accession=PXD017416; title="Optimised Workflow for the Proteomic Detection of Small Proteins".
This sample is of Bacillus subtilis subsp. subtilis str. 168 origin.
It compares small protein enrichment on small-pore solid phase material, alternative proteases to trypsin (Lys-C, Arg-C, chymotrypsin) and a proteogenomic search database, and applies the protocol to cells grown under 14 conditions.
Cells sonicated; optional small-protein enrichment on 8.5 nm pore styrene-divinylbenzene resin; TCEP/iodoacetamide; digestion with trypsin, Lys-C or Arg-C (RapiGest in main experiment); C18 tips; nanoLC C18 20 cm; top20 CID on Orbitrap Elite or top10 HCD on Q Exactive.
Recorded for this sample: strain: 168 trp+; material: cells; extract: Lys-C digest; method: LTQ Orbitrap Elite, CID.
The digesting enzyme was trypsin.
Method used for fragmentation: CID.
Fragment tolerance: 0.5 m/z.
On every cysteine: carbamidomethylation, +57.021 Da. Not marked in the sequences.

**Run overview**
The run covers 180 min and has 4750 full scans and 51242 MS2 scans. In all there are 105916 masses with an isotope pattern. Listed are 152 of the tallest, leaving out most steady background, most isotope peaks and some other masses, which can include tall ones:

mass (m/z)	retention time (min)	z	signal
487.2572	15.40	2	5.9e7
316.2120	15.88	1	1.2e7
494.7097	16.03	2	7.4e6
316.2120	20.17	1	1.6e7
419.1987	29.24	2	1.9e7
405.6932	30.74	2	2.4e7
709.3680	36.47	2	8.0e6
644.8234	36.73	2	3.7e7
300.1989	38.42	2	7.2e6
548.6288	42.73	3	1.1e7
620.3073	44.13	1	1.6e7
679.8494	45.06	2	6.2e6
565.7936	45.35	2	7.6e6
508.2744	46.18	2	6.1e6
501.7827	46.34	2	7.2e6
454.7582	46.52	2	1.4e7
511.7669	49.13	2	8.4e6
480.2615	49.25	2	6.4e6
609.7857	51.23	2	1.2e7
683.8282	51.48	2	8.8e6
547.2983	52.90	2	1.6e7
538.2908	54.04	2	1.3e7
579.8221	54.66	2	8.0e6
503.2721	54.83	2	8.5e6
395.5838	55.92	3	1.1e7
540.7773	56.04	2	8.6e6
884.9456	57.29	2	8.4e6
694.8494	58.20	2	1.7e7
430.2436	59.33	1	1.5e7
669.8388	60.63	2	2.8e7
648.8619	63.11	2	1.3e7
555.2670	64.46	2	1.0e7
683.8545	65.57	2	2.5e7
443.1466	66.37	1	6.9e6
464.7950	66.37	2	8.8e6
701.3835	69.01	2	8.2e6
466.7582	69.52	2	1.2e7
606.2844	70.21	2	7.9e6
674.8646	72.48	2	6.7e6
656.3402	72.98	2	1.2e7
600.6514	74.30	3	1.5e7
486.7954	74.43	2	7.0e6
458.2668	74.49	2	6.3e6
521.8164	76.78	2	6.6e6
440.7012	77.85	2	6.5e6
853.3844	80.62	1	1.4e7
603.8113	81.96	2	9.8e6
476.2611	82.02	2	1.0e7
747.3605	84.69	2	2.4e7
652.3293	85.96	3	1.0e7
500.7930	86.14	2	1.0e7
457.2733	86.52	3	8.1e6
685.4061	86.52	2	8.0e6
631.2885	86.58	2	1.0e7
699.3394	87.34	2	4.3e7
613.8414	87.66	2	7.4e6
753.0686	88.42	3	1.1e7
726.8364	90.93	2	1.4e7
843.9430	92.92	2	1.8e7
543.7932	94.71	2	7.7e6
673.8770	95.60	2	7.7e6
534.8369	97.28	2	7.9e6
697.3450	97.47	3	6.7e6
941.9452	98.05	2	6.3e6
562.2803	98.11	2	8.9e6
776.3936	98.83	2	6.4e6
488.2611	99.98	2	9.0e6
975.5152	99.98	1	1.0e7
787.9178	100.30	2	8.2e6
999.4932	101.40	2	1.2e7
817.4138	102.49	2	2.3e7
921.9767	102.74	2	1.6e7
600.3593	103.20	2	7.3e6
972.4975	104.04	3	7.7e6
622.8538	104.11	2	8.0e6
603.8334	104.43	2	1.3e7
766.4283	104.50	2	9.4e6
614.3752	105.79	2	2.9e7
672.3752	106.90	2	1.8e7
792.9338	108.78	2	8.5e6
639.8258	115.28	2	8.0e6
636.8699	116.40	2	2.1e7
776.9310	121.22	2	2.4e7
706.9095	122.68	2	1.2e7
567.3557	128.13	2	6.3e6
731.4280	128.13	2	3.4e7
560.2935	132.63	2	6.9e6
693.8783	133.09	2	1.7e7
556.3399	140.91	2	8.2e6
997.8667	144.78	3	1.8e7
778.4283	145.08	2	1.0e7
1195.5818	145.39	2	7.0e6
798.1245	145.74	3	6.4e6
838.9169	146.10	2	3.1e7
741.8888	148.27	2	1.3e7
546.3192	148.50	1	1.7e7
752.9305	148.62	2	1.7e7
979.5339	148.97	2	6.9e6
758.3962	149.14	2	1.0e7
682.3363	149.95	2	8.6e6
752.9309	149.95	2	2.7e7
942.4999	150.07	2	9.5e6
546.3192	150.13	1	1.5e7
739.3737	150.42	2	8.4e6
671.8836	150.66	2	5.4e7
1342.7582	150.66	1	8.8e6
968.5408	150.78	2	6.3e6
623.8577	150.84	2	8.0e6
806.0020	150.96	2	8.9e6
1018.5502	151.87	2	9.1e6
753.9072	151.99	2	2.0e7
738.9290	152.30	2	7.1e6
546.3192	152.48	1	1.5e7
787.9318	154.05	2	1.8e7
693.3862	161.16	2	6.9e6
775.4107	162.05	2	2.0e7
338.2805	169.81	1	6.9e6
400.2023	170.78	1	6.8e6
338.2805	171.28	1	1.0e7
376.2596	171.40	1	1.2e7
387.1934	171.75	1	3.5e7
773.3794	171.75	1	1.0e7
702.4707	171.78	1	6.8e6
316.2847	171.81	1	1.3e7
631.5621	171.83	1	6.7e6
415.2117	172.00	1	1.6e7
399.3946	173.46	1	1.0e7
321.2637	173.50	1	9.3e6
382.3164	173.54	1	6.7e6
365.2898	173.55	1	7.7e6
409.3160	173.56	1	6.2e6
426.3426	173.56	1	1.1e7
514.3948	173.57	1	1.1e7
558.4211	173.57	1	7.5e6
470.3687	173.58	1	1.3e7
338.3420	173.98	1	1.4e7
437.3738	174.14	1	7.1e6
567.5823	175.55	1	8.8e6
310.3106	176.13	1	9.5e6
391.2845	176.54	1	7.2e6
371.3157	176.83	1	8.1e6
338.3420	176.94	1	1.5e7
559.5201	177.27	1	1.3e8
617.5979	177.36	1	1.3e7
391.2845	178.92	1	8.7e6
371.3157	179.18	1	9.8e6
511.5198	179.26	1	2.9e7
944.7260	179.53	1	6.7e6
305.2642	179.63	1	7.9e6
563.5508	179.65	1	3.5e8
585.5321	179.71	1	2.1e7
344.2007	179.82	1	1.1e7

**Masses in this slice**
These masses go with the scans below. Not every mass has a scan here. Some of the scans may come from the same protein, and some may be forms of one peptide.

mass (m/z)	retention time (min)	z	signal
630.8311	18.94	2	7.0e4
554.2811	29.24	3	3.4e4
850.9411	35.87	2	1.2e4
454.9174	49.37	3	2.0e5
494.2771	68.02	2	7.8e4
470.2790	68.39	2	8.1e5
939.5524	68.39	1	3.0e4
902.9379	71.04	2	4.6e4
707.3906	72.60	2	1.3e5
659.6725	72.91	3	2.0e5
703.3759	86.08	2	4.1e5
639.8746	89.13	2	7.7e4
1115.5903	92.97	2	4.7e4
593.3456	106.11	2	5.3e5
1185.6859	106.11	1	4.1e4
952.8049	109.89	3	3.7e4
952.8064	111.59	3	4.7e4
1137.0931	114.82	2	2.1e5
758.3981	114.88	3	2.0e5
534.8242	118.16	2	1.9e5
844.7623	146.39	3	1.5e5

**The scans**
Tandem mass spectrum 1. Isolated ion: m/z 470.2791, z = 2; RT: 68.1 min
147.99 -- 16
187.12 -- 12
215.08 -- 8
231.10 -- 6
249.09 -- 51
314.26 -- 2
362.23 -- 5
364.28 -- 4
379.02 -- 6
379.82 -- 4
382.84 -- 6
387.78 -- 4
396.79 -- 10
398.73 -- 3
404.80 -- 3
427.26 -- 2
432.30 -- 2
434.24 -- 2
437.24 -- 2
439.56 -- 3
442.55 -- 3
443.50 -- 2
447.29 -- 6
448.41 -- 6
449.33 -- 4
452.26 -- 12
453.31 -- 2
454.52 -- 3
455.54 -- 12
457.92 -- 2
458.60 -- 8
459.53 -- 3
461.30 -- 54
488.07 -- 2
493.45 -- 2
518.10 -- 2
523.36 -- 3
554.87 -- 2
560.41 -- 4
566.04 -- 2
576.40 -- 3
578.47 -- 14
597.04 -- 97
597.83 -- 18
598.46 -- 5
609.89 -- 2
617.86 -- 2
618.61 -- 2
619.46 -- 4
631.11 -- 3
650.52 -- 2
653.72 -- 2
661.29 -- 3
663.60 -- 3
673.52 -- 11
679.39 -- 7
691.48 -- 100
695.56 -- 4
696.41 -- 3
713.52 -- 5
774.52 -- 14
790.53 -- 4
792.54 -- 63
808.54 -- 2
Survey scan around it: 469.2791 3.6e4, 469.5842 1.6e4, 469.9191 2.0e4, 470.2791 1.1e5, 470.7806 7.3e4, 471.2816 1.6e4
First choice: LIHTLITE
Chance of being right: 0.98
Competing matches: none
Fragment assignments:
mz,ion
147.99,y1
231.10,y2-H2O
249.09,y2
362.23,y3
364.28,b3
396.79,b7^2
447.29,b4-H2O
461.30,parent-H2O^2
560.41,b5-H2O
576.40,y5
578.47,b5
673.52,b6-H2O
691.48,b6
713.52,y6
774.52,b7-H2O
792.54,b7

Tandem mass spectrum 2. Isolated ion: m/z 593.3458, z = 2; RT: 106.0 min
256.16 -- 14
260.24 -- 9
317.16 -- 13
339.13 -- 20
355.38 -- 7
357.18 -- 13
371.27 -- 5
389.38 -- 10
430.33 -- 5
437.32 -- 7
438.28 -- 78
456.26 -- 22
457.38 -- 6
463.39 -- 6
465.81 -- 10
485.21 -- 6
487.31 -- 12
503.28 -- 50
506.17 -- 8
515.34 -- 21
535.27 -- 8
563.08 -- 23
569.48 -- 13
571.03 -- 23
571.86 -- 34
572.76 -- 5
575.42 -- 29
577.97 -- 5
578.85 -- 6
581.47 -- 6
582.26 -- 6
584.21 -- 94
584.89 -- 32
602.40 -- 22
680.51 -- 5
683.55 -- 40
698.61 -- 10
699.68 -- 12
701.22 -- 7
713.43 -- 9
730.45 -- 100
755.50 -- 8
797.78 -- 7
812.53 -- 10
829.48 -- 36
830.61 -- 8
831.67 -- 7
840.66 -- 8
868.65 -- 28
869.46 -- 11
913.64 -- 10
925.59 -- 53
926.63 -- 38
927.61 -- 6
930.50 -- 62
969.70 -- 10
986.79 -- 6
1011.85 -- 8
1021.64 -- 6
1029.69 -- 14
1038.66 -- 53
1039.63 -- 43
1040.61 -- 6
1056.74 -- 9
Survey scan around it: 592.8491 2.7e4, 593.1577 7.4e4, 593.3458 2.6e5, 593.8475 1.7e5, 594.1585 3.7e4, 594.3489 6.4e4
First choice: [+43.0058]-LVTVQVNELK
Chance of being right: 0.90
Competing matches: none
Fragment assignments:
mz,ion
256.16,b2
260.24,y2
339.13,b3-H2O
357.18,b3
371.27,y3-H2O
389.38,y3
438.28,b4-H2O
456.26,b4
457.38,b4 isotope
465.81,y8^2
485.21,y4-H2O
503.28,y4
515.34,y9^2
584.21,parent-H2O^2
602.40,y5
683.55,b6
713.43,y6-NH3
730.45,y6
812.53,y7-NH3
829.48,y7
830.61,y7 isotope
930.50,y8
1021.64,b9-H2O
1029.69,y9

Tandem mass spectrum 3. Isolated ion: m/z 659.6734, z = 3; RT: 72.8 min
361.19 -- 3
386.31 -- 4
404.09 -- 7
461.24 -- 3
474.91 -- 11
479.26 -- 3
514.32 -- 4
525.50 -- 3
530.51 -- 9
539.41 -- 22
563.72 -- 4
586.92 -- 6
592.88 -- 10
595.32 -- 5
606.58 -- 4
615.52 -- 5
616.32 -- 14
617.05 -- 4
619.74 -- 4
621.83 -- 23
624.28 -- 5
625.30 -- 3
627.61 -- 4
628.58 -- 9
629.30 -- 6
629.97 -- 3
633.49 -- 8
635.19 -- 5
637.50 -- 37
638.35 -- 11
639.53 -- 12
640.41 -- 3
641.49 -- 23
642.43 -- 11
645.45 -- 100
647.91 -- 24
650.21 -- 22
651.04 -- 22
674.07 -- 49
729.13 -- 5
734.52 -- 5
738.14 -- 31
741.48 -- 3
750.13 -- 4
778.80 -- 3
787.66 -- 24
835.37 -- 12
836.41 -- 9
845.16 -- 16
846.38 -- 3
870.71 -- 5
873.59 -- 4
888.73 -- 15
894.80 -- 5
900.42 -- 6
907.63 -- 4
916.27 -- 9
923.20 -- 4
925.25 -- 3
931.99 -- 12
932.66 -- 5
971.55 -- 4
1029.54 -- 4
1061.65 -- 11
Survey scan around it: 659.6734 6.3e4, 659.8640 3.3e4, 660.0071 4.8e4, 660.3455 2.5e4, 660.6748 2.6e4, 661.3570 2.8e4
First choice: [+43.0058]-ASSDVKPGDELTVRFGQK
Chance of being right: 0.85
Competing matches: something else [0.15]
Fragment assignments:
mz,ion
404.09,b4
461.24,y4-H2O
474.91,y8^2
479.26,y4
530.51,y9-H2O^2
539.41,y9^2
592.88,y16^3
621.83,y17^3
674.07,y12^2
734.52,y6
738.14,y13^2
787.66,y14^2
835.37,y7
845.16,y15^2
888.73,y16^2
900.42,b9
916.27,b17^2
931.99,y17^2
1029.54,b10

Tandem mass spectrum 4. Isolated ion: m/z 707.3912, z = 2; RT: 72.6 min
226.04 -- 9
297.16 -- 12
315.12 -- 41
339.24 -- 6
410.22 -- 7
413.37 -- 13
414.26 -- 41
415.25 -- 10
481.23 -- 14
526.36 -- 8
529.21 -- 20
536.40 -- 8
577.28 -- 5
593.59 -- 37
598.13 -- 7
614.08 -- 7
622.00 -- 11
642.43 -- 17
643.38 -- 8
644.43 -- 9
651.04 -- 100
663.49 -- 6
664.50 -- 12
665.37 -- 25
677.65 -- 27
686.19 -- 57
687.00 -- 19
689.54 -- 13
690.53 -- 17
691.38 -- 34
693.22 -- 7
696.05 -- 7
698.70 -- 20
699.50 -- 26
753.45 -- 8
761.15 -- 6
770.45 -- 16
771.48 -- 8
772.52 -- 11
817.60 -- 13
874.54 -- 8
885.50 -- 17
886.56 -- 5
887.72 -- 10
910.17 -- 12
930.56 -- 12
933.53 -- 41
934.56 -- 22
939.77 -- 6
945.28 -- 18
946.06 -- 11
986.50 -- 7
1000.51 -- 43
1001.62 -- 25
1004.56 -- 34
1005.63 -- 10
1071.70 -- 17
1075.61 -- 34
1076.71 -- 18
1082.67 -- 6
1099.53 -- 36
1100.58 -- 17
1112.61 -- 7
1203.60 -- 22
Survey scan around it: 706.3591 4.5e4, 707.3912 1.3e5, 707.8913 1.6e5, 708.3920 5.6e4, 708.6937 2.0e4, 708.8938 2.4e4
First choice: LPQAAYQIDVPAK
Chance of being right: 0.99
Competing matches: none
Fragment assignments:
mz,ion
297.16,y3-H2O
315.12,y3
339.24,b3
410.22,b4
414.26,y4
415.25,y4 isotope
481.23,b5
529.21,y5
642.43,y6
643.38,y6 isotope
644.43,b6
651.04,y12^2
698.70,parent-H2O^2
753.45,y7-NH3
770.45,y7
771.48,y7 isotope
772.52,b7
885.50,b8
886.56,b8 isotope
933.53,y8
934.56,y8 isotope
986.50,y9-H2O
1000.51,b9
1001.62,b9 isotope
1004.56,y9
1005.63,y9 isotope
1075.61,y10
1076.71,y10 isotope
1082.67,b10-NH3
1099.53,b10
1100.58,b10 isotope
1203.60,y11

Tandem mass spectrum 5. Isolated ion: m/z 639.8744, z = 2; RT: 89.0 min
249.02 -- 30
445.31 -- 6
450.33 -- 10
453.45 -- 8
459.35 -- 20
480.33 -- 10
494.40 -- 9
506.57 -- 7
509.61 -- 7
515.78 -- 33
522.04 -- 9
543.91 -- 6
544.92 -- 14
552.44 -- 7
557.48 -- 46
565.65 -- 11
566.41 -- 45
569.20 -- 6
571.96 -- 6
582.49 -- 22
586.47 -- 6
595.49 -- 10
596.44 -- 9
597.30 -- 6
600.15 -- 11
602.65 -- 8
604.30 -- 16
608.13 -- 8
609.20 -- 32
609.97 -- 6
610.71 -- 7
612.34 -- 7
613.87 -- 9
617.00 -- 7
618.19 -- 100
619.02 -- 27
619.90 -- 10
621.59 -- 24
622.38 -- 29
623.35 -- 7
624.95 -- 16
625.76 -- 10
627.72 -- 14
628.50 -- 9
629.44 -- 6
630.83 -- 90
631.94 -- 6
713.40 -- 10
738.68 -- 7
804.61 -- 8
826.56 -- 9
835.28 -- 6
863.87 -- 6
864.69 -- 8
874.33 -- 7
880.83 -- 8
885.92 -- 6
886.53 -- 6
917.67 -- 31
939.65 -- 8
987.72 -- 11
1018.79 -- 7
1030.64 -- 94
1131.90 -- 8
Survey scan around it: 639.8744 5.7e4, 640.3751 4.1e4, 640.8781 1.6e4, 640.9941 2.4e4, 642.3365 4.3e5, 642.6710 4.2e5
Compared with scan 1, this peptide measures about 339.19 Da heavier. The peaks in common include scan 1's y2 and y6. Moved by the same mass: that scan's b5 to 917.67 (b8 here), b6 to 1030.64 (b9 here).
First choice: [+43.0058]-APKLIHTLITE
Chance of being right: 0.80
Competing matches: APK[+43.0058]LIHTLITE [0.05]
Localization is not certain.
Fragment assignments under the best match:
mz,ion
249.02,y2
453.45,b4
459.35,b8^2
515.78,b9^2
566.41,b5
630.83,parent-H2O^2
713.40,y6
804.61,b7
826.56,y7
917.67,b8
939.65,y8
1030.64,b9

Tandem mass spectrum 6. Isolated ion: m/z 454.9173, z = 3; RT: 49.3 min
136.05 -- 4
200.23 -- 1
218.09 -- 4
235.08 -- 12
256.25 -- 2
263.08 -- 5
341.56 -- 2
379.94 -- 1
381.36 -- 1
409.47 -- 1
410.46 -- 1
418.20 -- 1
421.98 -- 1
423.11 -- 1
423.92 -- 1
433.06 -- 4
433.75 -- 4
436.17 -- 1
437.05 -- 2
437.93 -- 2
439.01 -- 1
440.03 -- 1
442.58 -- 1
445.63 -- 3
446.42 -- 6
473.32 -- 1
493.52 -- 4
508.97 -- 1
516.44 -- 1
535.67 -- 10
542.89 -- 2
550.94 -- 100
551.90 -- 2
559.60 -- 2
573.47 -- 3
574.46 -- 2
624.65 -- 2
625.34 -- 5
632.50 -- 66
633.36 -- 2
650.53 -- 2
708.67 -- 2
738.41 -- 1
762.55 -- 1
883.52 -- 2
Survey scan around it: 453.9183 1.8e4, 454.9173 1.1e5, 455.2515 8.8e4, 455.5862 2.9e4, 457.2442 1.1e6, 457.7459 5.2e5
First choice: VYDNIRIAAEAK
Chance of being right: 0.99
Competing matches: none
Fragment assignments:
mz,ion
136.05,Imm-Y
218.09,y2
235.08,a2
263.08,b2
493.52,y9^2
550.94,y10^2
573.47,b10^2
632.50,y11^2

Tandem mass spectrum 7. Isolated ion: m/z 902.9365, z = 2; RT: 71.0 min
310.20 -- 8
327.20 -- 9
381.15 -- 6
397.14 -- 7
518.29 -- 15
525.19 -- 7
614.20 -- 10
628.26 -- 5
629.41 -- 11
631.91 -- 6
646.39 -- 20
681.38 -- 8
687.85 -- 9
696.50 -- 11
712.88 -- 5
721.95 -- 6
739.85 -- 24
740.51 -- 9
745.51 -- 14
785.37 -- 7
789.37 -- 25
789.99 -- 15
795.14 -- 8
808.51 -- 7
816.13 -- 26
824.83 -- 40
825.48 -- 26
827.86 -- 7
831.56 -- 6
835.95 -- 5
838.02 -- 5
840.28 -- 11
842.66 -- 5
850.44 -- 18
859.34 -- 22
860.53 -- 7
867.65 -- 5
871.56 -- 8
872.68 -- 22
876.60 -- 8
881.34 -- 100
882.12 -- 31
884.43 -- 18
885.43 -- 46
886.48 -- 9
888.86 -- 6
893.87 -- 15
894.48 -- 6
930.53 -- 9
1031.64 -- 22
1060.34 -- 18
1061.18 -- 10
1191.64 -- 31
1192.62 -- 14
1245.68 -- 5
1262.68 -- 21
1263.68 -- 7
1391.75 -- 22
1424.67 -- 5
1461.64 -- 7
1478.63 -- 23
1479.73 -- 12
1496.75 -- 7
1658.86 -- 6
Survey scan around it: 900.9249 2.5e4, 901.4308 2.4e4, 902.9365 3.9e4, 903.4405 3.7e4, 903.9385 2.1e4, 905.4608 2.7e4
First choice: [+43.0058]-IAVSEACTNAVQHAYK
Chance of being right: 0.90
Competing matches: none
Fragment assignments:
mz,ion
310.20,y2
327.20,b3
381.15,y3
518.29,y4
525.19,b5-H2O
614.20,b6
628.26,y5-H2O
629.41,y5-NH3
631.91,y11^2
646.39,y5
696.50,y12^2
712.88,b13^2
745.51,y6
789.37,y14^2
824.83,y15^2
893.87,parent-H2O^2
930.53,y8
1031.64,y9
1060.34,b10
1061.18,b10 isotope
1191.64,y10
1192.62,y10 isotope
1245.68,y11-NH3
1262.68,y11
1263.68,y11 isotope
1391.75,y12
1424.67,b13
1461.64,y13-NH3
1478.63,y13
1479.73,y13 isotope
1658.86,b15

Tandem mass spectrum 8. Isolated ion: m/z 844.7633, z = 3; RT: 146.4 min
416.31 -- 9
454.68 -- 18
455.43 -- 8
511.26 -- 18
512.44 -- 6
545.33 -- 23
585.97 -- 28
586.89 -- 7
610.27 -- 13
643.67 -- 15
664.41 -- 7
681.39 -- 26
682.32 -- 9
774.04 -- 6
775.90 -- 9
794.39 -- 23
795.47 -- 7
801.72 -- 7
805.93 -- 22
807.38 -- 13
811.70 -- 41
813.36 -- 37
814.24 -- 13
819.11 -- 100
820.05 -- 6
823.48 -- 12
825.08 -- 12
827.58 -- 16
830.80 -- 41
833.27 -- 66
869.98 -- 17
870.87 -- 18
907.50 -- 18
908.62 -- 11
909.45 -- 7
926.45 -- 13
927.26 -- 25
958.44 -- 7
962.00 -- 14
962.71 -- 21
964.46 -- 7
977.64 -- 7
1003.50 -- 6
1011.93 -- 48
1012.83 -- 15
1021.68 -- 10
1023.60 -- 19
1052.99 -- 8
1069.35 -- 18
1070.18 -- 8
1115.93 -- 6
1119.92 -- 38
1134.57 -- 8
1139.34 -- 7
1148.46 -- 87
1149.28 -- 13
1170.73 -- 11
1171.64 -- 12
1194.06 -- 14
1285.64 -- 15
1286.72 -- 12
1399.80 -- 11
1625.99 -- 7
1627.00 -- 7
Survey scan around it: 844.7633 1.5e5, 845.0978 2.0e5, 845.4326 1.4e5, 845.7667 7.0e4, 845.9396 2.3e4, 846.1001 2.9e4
First choice: [+43.0058]-GHGTDVAIIGGLLDFDTFDERIK
Chance of being right: 0.85
Competing matches: something else [0.15]
Fragment assignments:
mz,ion
416.31,y3
454.68,y7^2 or b9^2
511.26,b5
545.33,y4
585.97,y9^2
610.27,b6
681.39,b7
682.32,b7 isotope
775.90,y13-H2O^2
794.39,b8
795.47,b8 isotope
807.38,y6
811.70,y22^3
813.36,y14^2 or b16^2
869.98,y15^2
907.50,b9
926.45,y16^2
962.00,y17^2
964.46,b10
1003.50,b11-H2O
1011.93,y18^2
1021.68,b11
1023.60,y8
1069.35,y19^2
1119.92,y20^2
1134.57,b12
1139.34,y21-H2O^2
1148.46,y21^2
1170.73,y9
1194.06,b22^2
1285.64,y10
1286.72,y10 isotope
1625.99,y14
1627.00,y14 isotope

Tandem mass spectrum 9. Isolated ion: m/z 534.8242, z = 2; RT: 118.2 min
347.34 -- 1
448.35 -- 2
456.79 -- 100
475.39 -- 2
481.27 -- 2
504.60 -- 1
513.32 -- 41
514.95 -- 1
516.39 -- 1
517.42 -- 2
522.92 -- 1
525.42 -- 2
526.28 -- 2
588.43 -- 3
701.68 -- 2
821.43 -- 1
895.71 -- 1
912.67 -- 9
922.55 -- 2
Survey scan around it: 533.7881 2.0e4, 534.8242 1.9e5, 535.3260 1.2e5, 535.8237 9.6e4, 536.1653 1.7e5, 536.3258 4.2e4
First choice: [+43.0058]-LPNIIQVTK
Chance of being right: 0.90
Competing matches: none
Fragment assignments:
mz,ion
456.79,y8^2
475.39,y4
588.43,y5
912.67,y8

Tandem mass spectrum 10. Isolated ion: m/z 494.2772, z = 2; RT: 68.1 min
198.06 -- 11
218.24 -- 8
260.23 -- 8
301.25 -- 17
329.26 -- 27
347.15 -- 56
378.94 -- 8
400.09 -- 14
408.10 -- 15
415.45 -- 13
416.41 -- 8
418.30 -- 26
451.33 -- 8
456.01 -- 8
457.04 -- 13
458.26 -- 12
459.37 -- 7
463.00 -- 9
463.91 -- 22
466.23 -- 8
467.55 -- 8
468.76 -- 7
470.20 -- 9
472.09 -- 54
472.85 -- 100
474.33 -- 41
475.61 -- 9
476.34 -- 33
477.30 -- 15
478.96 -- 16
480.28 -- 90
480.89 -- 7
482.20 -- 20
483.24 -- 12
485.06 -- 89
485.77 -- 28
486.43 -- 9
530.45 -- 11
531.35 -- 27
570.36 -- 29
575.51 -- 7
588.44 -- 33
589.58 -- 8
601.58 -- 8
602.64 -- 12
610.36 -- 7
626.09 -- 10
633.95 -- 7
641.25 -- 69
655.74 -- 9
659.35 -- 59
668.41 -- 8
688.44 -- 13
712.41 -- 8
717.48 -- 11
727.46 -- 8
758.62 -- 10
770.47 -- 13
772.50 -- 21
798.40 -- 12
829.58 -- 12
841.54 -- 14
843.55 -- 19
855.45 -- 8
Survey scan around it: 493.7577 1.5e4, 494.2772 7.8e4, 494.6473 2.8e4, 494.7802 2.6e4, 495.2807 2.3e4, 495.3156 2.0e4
First choice: [+43.0058]-TAIQIAEAK
Chance of being right: 0.90
Competing matches: none
Fragment assignments:
mz,ion
198.06,b2-H2O
218.24,y2
301.25,a3
329.26,b3
347.15,y3
418.30,y4
485.06,parent-H2O^2
531.35,y5
570.36,b5
641.25,b6
659.35,y6
770.47,b7
772.50,y7
841.54,b8
843.55,y8

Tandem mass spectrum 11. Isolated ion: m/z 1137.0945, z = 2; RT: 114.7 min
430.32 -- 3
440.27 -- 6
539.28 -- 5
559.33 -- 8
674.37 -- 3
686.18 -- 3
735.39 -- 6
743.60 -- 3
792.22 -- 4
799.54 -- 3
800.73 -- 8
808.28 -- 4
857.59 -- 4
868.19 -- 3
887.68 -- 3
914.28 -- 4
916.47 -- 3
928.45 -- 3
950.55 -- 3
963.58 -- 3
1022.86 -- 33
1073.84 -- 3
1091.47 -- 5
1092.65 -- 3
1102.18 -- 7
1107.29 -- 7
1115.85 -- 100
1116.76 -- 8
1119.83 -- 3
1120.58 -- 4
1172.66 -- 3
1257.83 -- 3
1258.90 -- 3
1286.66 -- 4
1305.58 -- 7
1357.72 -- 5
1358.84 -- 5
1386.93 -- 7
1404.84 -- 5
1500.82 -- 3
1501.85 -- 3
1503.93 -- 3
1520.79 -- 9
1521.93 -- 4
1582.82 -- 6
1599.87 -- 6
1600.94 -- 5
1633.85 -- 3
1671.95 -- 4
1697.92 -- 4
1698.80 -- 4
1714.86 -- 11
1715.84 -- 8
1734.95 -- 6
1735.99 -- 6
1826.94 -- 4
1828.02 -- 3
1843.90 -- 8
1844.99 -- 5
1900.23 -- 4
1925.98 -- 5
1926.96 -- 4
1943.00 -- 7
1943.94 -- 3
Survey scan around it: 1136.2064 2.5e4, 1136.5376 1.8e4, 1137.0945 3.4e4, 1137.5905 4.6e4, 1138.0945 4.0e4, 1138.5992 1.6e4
First choice: [+43.0058]-GEPLVTLYANRENVDEVIAK
Chance of being right: 0.85
Competing matches: something else [0.15]
Fragment assignments:
mz,ion
430.32,y4
440.27,b4
539.28,b5
559.33,y5
674.37,y6
735.39,b7-H2O
800.73,b14^2
916.47,b8
1022.86,y18^2
1172.66,y10
1286.66,y11
1357.72,y12
1358.84,y12 isotope
1500.82,b13
1501.85,b13 isotope
1520.79,y13
1521.93,y13 isotope
1582.82,b14-NH3
1599.87,b14
1600.94,b14 isotope
1633.85,y14
1697.92,b15-NH3
1698.80,b15-NH3 isotope
1714.86,b15
1715.84,b15 isotope
1734.95,y15
1735.99,y15 isotope
1826.94,b16-NH3
1828.02,b16-NH3 isotope
1843.90,b16
1844.99,b16 isotope
1925.98,b17-NH3
1926.96,b17-NH3 isotope
1943.00,b17
1943.94,b17 isotope

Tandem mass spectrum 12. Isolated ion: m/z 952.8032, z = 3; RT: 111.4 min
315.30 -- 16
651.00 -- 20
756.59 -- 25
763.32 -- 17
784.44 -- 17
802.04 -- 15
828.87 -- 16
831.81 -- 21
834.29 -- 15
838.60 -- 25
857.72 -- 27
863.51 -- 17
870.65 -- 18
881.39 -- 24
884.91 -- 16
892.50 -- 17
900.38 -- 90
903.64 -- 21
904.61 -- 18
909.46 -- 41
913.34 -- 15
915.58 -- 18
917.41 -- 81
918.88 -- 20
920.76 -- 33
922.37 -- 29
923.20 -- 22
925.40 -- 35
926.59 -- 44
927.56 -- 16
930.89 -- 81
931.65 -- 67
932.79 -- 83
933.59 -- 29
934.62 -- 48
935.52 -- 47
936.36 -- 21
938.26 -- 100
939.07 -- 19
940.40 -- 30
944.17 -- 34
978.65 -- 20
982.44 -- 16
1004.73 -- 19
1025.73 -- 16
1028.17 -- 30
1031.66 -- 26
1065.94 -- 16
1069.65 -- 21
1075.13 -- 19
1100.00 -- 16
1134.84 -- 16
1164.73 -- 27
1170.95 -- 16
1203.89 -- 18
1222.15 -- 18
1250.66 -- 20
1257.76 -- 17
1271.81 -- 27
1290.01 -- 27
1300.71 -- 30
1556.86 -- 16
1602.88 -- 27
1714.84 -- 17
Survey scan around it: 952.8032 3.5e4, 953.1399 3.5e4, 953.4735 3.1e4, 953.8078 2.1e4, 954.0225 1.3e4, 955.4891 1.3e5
Against scan 4, the neutral mass is about 1442.62 Da heavier. Recurring here: that scan's y3, y9 and y12^2.
First choice: [+43.0058]-NQGGDSSIVDDPSKLPQAAYQIDVPAK
Chance of being right: 0.75
Competing matches: something else [0.25]
Fragment assignments:
mz,ion
315.30,y3
651.00,y12^2
784.44,b8-H2O
863.51,y16^2
915.58,y8-H2O
920.76,y17^2
926.59,b18^2
978.65,y18^2
1004.73,y9
1028.17,y19^2
1164.73,b22^2
1222.15,b23^2
1257.76,y24^2
1271.81,b24^2
1300.71,y12
1556.86,b15

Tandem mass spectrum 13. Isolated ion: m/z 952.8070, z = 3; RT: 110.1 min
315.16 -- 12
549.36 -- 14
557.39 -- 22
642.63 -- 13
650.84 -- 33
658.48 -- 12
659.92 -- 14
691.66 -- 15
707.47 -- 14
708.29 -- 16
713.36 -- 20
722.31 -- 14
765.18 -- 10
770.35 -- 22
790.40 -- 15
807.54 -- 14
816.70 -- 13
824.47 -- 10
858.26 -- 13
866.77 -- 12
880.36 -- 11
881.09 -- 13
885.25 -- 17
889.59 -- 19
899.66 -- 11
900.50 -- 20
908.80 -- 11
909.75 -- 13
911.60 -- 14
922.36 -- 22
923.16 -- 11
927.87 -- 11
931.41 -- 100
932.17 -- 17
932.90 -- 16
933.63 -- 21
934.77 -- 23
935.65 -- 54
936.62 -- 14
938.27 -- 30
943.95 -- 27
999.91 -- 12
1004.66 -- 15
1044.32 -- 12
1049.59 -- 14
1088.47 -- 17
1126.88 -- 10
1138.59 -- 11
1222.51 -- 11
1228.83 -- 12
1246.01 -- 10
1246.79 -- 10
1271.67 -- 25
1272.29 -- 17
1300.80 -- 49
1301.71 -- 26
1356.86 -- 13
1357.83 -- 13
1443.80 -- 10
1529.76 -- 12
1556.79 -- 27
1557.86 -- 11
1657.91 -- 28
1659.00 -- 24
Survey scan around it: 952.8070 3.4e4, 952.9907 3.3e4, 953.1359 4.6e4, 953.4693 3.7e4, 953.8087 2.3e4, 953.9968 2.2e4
First choice: NQGGDSSIVDDPSK[+43.0058]LPQAAYQIDVPAK
Chance of being right: 0.40
Competing matches: something else [0.60]
Fragment assignments:
mz,ion
315.16,y3
650.84,y12^2
707.47,y13^2
713.36,b14-H2O^2
722.31,b14^2
770.35,y7
858.26,b9
885.25,y16^2
933.63,y8
999.91,y18^2
1004.66,y9
1044.32,b20^2
1049.59,y19^2
1088.47,b11
1222.51,b23^2
1271.67,b24^2
1300.80,y12
1301.71,y12 isotope
1443.80,b14
1556.79,b15
1557.86,b15 isotope

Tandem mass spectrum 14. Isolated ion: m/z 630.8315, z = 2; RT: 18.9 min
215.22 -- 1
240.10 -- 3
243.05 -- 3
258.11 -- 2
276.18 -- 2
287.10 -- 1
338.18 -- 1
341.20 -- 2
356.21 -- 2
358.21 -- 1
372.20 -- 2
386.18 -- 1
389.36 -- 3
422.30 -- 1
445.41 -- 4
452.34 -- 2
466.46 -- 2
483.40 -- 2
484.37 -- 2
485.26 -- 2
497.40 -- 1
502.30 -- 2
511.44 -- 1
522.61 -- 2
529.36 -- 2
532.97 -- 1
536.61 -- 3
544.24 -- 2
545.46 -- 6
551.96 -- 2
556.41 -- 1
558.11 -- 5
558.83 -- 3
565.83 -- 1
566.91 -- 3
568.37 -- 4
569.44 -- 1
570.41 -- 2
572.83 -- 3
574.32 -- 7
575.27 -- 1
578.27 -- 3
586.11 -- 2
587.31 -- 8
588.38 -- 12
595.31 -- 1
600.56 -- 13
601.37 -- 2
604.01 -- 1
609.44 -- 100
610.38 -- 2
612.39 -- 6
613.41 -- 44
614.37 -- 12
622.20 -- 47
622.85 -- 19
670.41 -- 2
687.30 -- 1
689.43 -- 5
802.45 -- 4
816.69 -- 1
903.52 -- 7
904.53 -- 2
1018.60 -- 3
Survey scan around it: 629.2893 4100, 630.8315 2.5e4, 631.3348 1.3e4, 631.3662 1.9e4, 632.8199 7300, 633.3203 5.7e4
First choice: K[+43.0058]ADTLDEARAK
Chance of being right: 0.60
Competing matches: [+43.0058]-KADTLDEARAK [0.25]; something else [0.15]
Localization is not certain.
Fragment assignments under the best match:
mz,ion
243.05,b2
445.41,y4
545.46,y10^2
574.32,y5
575.27,y5 isotope
622.20,parent-H2O^2
689.43,y6
802.45,y7
903.52,y8
904.53,y8 isotope
1018.60,y9

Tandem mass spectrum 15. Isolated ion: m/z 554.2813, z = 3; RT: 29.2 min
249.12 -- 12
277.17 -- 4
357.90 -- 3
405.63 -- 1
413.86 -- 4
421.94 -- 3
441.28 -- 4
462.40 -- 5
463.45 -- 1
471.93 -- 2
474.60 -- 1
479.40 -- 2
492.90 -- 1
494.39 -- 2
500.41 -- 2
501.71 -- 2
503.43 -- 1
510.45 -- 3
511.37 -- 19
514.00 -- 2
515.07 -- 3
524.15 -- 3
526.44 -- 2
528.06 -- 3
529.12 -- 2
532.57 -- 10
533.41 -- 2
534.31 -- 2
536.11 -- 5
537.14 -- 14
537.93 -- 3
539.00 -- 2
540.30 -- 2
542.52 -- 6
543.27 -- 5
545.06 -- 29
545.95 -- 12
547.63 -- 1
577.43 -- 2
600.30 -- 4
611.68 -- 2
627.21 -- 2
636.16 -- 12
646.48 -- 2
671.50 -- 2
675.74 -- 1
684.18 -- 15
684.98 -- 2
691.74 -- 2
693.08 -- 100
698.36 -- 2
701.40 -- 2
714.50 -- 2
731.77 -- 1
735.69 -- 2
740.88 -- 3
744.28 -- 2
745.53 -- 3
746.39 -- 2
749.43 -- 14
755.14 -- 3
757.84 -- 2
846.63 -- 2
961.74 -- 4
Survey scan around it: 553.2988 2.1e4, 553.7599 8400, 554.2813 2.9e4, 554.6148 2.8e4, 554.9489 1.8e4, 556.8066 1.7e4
First choice: YLNGERVDHDTTIK
Chance of being right: 0.99
Competing matches: none
Fragment assignments:
mz,ion
249.12,a2
277.17,b2
600.30,b10^2
636.16,y11^2
684.18,y12-H2O^2 or y12-NH3^2
693.08,y12^2
701.40,b12^2
714.50,y6
757.84,b13^2

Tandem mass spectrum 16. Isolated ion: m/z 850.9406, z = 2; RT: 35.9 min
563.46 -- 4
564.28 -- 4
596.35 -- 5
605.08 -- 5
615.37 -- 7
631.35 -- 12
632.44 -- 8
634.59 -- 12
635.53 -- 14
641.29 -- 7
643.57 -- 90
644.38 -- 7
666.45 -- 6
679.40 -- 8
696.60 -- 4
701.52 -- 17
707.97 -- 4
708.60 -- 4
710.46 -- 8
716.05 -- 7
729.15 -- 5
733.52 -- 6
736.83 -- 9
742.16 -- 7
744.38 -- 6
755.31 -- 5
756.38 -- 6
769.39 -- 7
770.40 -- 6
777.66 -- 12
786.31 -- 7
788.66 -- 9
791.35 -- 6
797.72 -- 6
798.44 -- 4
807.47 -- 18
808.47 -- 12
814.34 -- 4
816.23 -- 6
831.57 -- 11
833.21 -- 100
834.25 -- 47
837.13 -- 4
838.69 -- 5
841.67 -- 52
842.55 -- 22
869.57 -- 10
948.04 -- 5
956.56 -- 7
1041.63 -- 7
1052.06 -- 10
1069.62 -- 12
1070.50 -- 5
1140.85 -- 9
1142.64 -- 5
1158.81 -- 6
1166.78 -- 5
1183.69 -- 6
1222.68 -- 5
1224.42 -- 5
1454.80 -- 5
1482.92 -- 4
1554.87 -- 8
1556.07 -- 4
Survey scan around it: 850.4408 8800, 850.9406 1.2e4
First choice: EVADQGRISINGNQAK at M+1
Chance of being right: 0.95
Competing matches: none
Fragment assignments:
mz,ion
631.35,y6
634.59,y12-H2O^2
643.57,y12^2
736.83,y14^2
744.38,y7
756.38,b7
831.57,y8
841.67,parent-H2O^2
869.57,b8
956.56,b9
1041.63,a10
1069.62,b10
1070.50,b10 isotope
1166.78,b11-NH3
1183.69,b11
1222.68,b12-H2O
1482.92,b14

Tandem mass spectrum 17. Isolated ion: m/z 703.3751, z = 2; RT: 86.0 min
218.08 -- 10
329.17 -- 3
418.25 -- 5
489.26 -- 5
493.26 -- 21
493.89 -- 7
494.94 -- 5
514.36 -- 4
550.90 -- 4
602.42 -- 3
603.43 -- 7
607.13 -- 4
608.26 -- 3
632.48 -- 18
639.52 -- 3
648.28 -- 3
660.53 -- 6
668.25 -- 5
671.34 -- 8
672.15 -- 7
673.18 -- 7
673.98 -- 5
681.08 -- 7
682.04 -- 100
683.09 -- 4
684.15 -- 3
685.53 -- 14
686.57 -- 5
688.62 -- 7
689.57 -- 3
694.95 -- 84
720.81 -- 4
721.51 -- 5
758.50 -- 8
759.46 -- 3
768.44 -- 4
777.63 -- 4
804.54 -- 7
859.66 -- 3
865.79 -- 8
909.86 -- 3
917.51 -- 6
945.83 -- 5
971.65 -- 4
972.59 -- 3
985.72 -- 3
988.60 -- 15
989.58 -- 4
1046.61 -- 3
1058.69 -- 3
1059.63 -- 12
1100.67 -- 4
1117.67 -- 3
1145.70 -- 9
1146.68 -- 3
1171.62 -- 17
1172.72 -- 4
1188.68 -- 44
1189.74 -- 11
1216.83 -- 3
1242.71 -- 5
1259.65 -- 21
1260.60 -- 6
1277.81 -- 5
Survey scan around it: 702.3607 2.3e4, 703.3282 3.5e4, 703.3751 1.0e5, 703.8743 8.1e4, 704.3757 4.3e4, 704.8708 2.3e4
Against scan 6, the neutral mass is about 43.01 Da heavier. The peaks in common include that scan's y2, y9^2, y10^2 and y11^2.
First choice: [+43.0058]-VYDNIRIAAEAK
Chance of being right: 0.90
Competing matches: none
Fragment assignments:
mz,ion
218.08,y2
329.17,y3-H2O
418.25,y4
489.26,y5
493.26,y9^2
550.90,y10^2
602.42,y6
632.48,y11^2
648.28,b5
758.50,y7
759.46,y7 isotope
804.54,b6
917.51,b7
985.72,y9
988.60,b8
989.58,b8 isotope
1059.63,b9
1100.67,y10
1171.62,b10-NH3
1172.72,b10-NH3 isotope
1188.68,b10
1189.74,b10 isotope
1242.71,b11-NH3
1259.65,b11
1260.60,b11 isotope

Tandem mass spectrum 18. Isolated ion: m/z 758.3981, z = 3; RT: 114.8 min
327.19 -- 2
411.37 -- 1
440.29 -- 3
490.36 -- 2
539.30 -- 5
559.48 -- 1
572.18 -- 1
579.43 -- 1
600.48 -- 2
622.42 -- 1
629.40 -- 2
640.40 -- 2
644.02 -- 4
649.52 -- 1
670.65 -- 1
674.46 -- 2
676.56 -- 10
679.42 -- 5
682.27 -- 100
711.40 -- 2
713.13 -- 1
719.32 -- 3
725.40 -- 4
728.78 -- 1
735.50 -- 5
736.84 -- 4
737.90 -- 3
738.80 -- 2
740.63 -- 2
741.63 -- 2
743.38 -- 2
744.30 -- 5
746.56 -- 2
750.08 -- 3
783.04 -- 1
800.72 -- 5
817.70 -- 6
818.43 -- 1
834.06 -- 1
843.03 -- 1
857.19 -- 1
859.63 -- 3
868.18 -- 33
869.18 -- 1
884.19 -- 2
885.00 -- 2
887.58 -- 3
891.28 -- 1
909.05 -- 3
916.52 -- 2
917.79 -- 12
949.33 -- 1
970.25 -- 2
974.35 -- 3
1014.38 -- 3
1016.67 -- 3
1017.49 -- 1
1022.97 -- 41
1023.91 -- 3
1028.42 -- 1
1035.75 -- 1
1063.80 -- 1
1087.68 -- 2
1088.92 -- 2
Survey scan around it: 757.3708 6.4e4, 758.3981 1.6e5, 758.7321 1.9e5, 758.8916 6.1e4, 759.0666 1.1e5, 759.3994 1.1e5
The same neutral mass as scan 11, in a different charge state and at about the same time. Recurring here: that scan's b4, b5, b14^2, y6 and y18^2.
First choice: [+43.0058]-GEPLVTLYANRENVDEVIAK
Chance of being right: 0.85
Competing matches: something else [0.15]
Fragment assignments:
mz,ion
440.29,b4
539.30,b5
629.40,b11^2
674.46,y6
679.42,y12^2
682.27,y18^3
735.50,b7-H2O
800.72,b14^2
817.70,y14^2
868.18,y15^2
887.58,y8
917.79,y16^2
974.35,y17^2
1016.67,y9
1017.49,y9 isotope
1022.97,y18^2

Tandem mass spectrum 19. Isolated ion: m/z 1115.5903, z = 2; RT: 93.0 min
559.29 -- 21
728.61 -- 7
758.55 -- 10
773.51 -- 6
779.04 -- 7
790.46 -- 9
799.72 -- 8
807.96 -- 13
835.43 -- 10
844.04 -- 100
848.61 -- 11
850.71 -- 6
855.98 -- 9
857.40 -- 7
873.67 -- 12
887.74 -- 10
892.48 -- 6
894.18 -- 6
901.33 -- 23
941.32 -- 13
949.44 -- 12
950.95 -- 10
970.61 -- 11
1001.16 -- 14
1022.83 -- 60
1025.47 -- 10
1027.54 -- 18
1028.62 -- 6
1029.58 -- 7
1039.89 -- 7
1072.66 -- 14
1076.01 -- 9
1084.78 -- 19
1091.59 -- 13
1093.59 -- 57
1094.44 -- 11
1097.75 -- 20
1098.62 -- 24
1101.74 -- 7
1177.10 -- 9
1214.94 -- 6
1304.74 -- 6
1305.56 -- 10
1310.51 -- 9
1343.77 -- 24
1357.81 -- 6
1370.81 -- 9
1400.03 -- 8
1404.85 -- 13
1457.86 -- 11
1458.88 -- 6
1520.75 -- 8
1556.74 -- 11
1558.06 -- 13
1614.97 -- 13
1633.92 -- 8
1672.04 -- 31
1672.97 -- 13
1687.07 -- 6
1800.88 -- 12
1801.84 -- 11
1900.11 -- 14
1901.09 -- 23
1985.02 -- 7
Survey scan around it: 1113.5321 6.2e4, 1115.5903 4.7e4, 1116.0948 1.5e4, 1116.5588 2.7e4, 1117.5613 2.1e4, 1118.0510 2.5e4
Against scan 18, this peptide measures about 43.01 Da lighter. The peaks in common include that scan's y8 and y18^2. Shifted by that mass, divided by the ion's charge: scan 18's b14^2 to 779.04.
First choice: GEPLVTLYANRENVDEVIAK
Chance of being right: 0.99
Competing matches: none
Fragment assignments:
mz,ion
559.29,y5
773.51,y7
779.04,b14^2
873.67,b8
887.74,y8
901.33,b16^2
1022.83,y18^2
1214.94,b11
1343.77,b12
1357.81,y12
1457.86,b13
1458.88,b13 isotope
1520.75,y13
1556.74,b14
1633.92,y14
1672.04,b15
1672.97,b15 isotope
1800.88,b16
1801.84,b16 isotope
1900.11,b17
1985.02,a18

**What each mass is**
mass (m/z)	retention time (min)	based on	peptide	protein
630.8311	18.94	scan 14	K[+43.0058]ADTLDEARAK (site uncertain)	pdp
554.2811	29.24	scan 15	YLNGERVDHDTTIK	rsbW
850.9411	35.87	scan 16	EVADQGRISINGNQAK at M+1	rqcP
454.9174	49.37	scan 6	VYDNIRIAAEAK	pdp
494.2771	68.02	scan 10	[+43.0058]-TAIQIAEAK	sdaAB
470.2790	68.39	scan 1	LIHTLITE	pdp
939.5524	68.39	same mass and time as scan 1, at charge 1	LIHTLITE	pdp
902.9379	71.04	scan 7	[+43.0058]-IAVSEACTNAVQHAYK	rsbW
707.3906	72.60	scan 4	LPQAAYQIDVPAK	pdp
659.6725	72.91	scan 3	[+43.0058]-ASSDVKPGDELTVRFGQK	rqcP
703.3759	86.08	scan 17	[+43.0058]-VYDNIRIAAEAK	pdp
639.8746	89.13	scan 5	[+43.0058]-APKLIHTLITE (site uncertain)	pdp
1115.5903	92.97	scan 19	GEPLVTLYANRENVDEVIAK	pdp
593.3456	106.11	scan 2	[+43.0058]-LVTVQVNELK	rqcP
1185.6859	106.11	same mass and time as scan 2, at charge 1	[+43.0058]-LVTVQVNELK	rqcP
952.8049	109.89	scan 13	NQGGDSSIVDDPSK[+43.0058]LPQAAYQIDVPAK (only a guess)	pdp, if the peptide is right
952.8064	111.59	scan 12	[+43.0058]-NQGGDSSIVDDPSKLPQAAYQIDVPAK (uncertain)	pdp, if the peptide is right
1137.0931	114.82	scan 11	[+43.0058]-GEPLVTLYANRENVDEVIAK	pdp
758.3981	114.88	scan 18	[+43.0058]-GEPLVTLYANRENVDEVIAK	pdp
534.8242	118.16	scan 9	[+43.0058]-LPNIIQVTK	sdaAB
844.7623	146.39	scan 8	[+43.0058]-GHGTDVAIIGGLLDFDTFDERIK	sdaAB

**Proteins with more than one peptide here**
- Scans 1, 4, 5, 6, 11, 14, 17, 18 and 19: 6 peptides of Pyrimidine-nucleoside phosphorylase (pdp, P39142). These scans cover residues 285-295, 329-341 and 391-433 of its 433 residues. Scans 12 and 13 may belong here too.
- Scans 2, 3 and 16: 3 peptides of RQC P-site tRNA stabilizing factor (rqcP, P37557). These scans cover residues 21-64 of its 86 residues.
- Scans 7 and 15: 2 peptides of Serine-protein kinase RsbW (rsbW, A0A8I1WDZ5). These scans cover residues 45-60 and 142-155 of its 160 residues.
- Scans 8, 9 and 10: 3 peptides of Probable L-serine dehydratase, beta chain (sdaAB, O34635). These scans cover residues 57-88 and 209-217 of its 220 residues.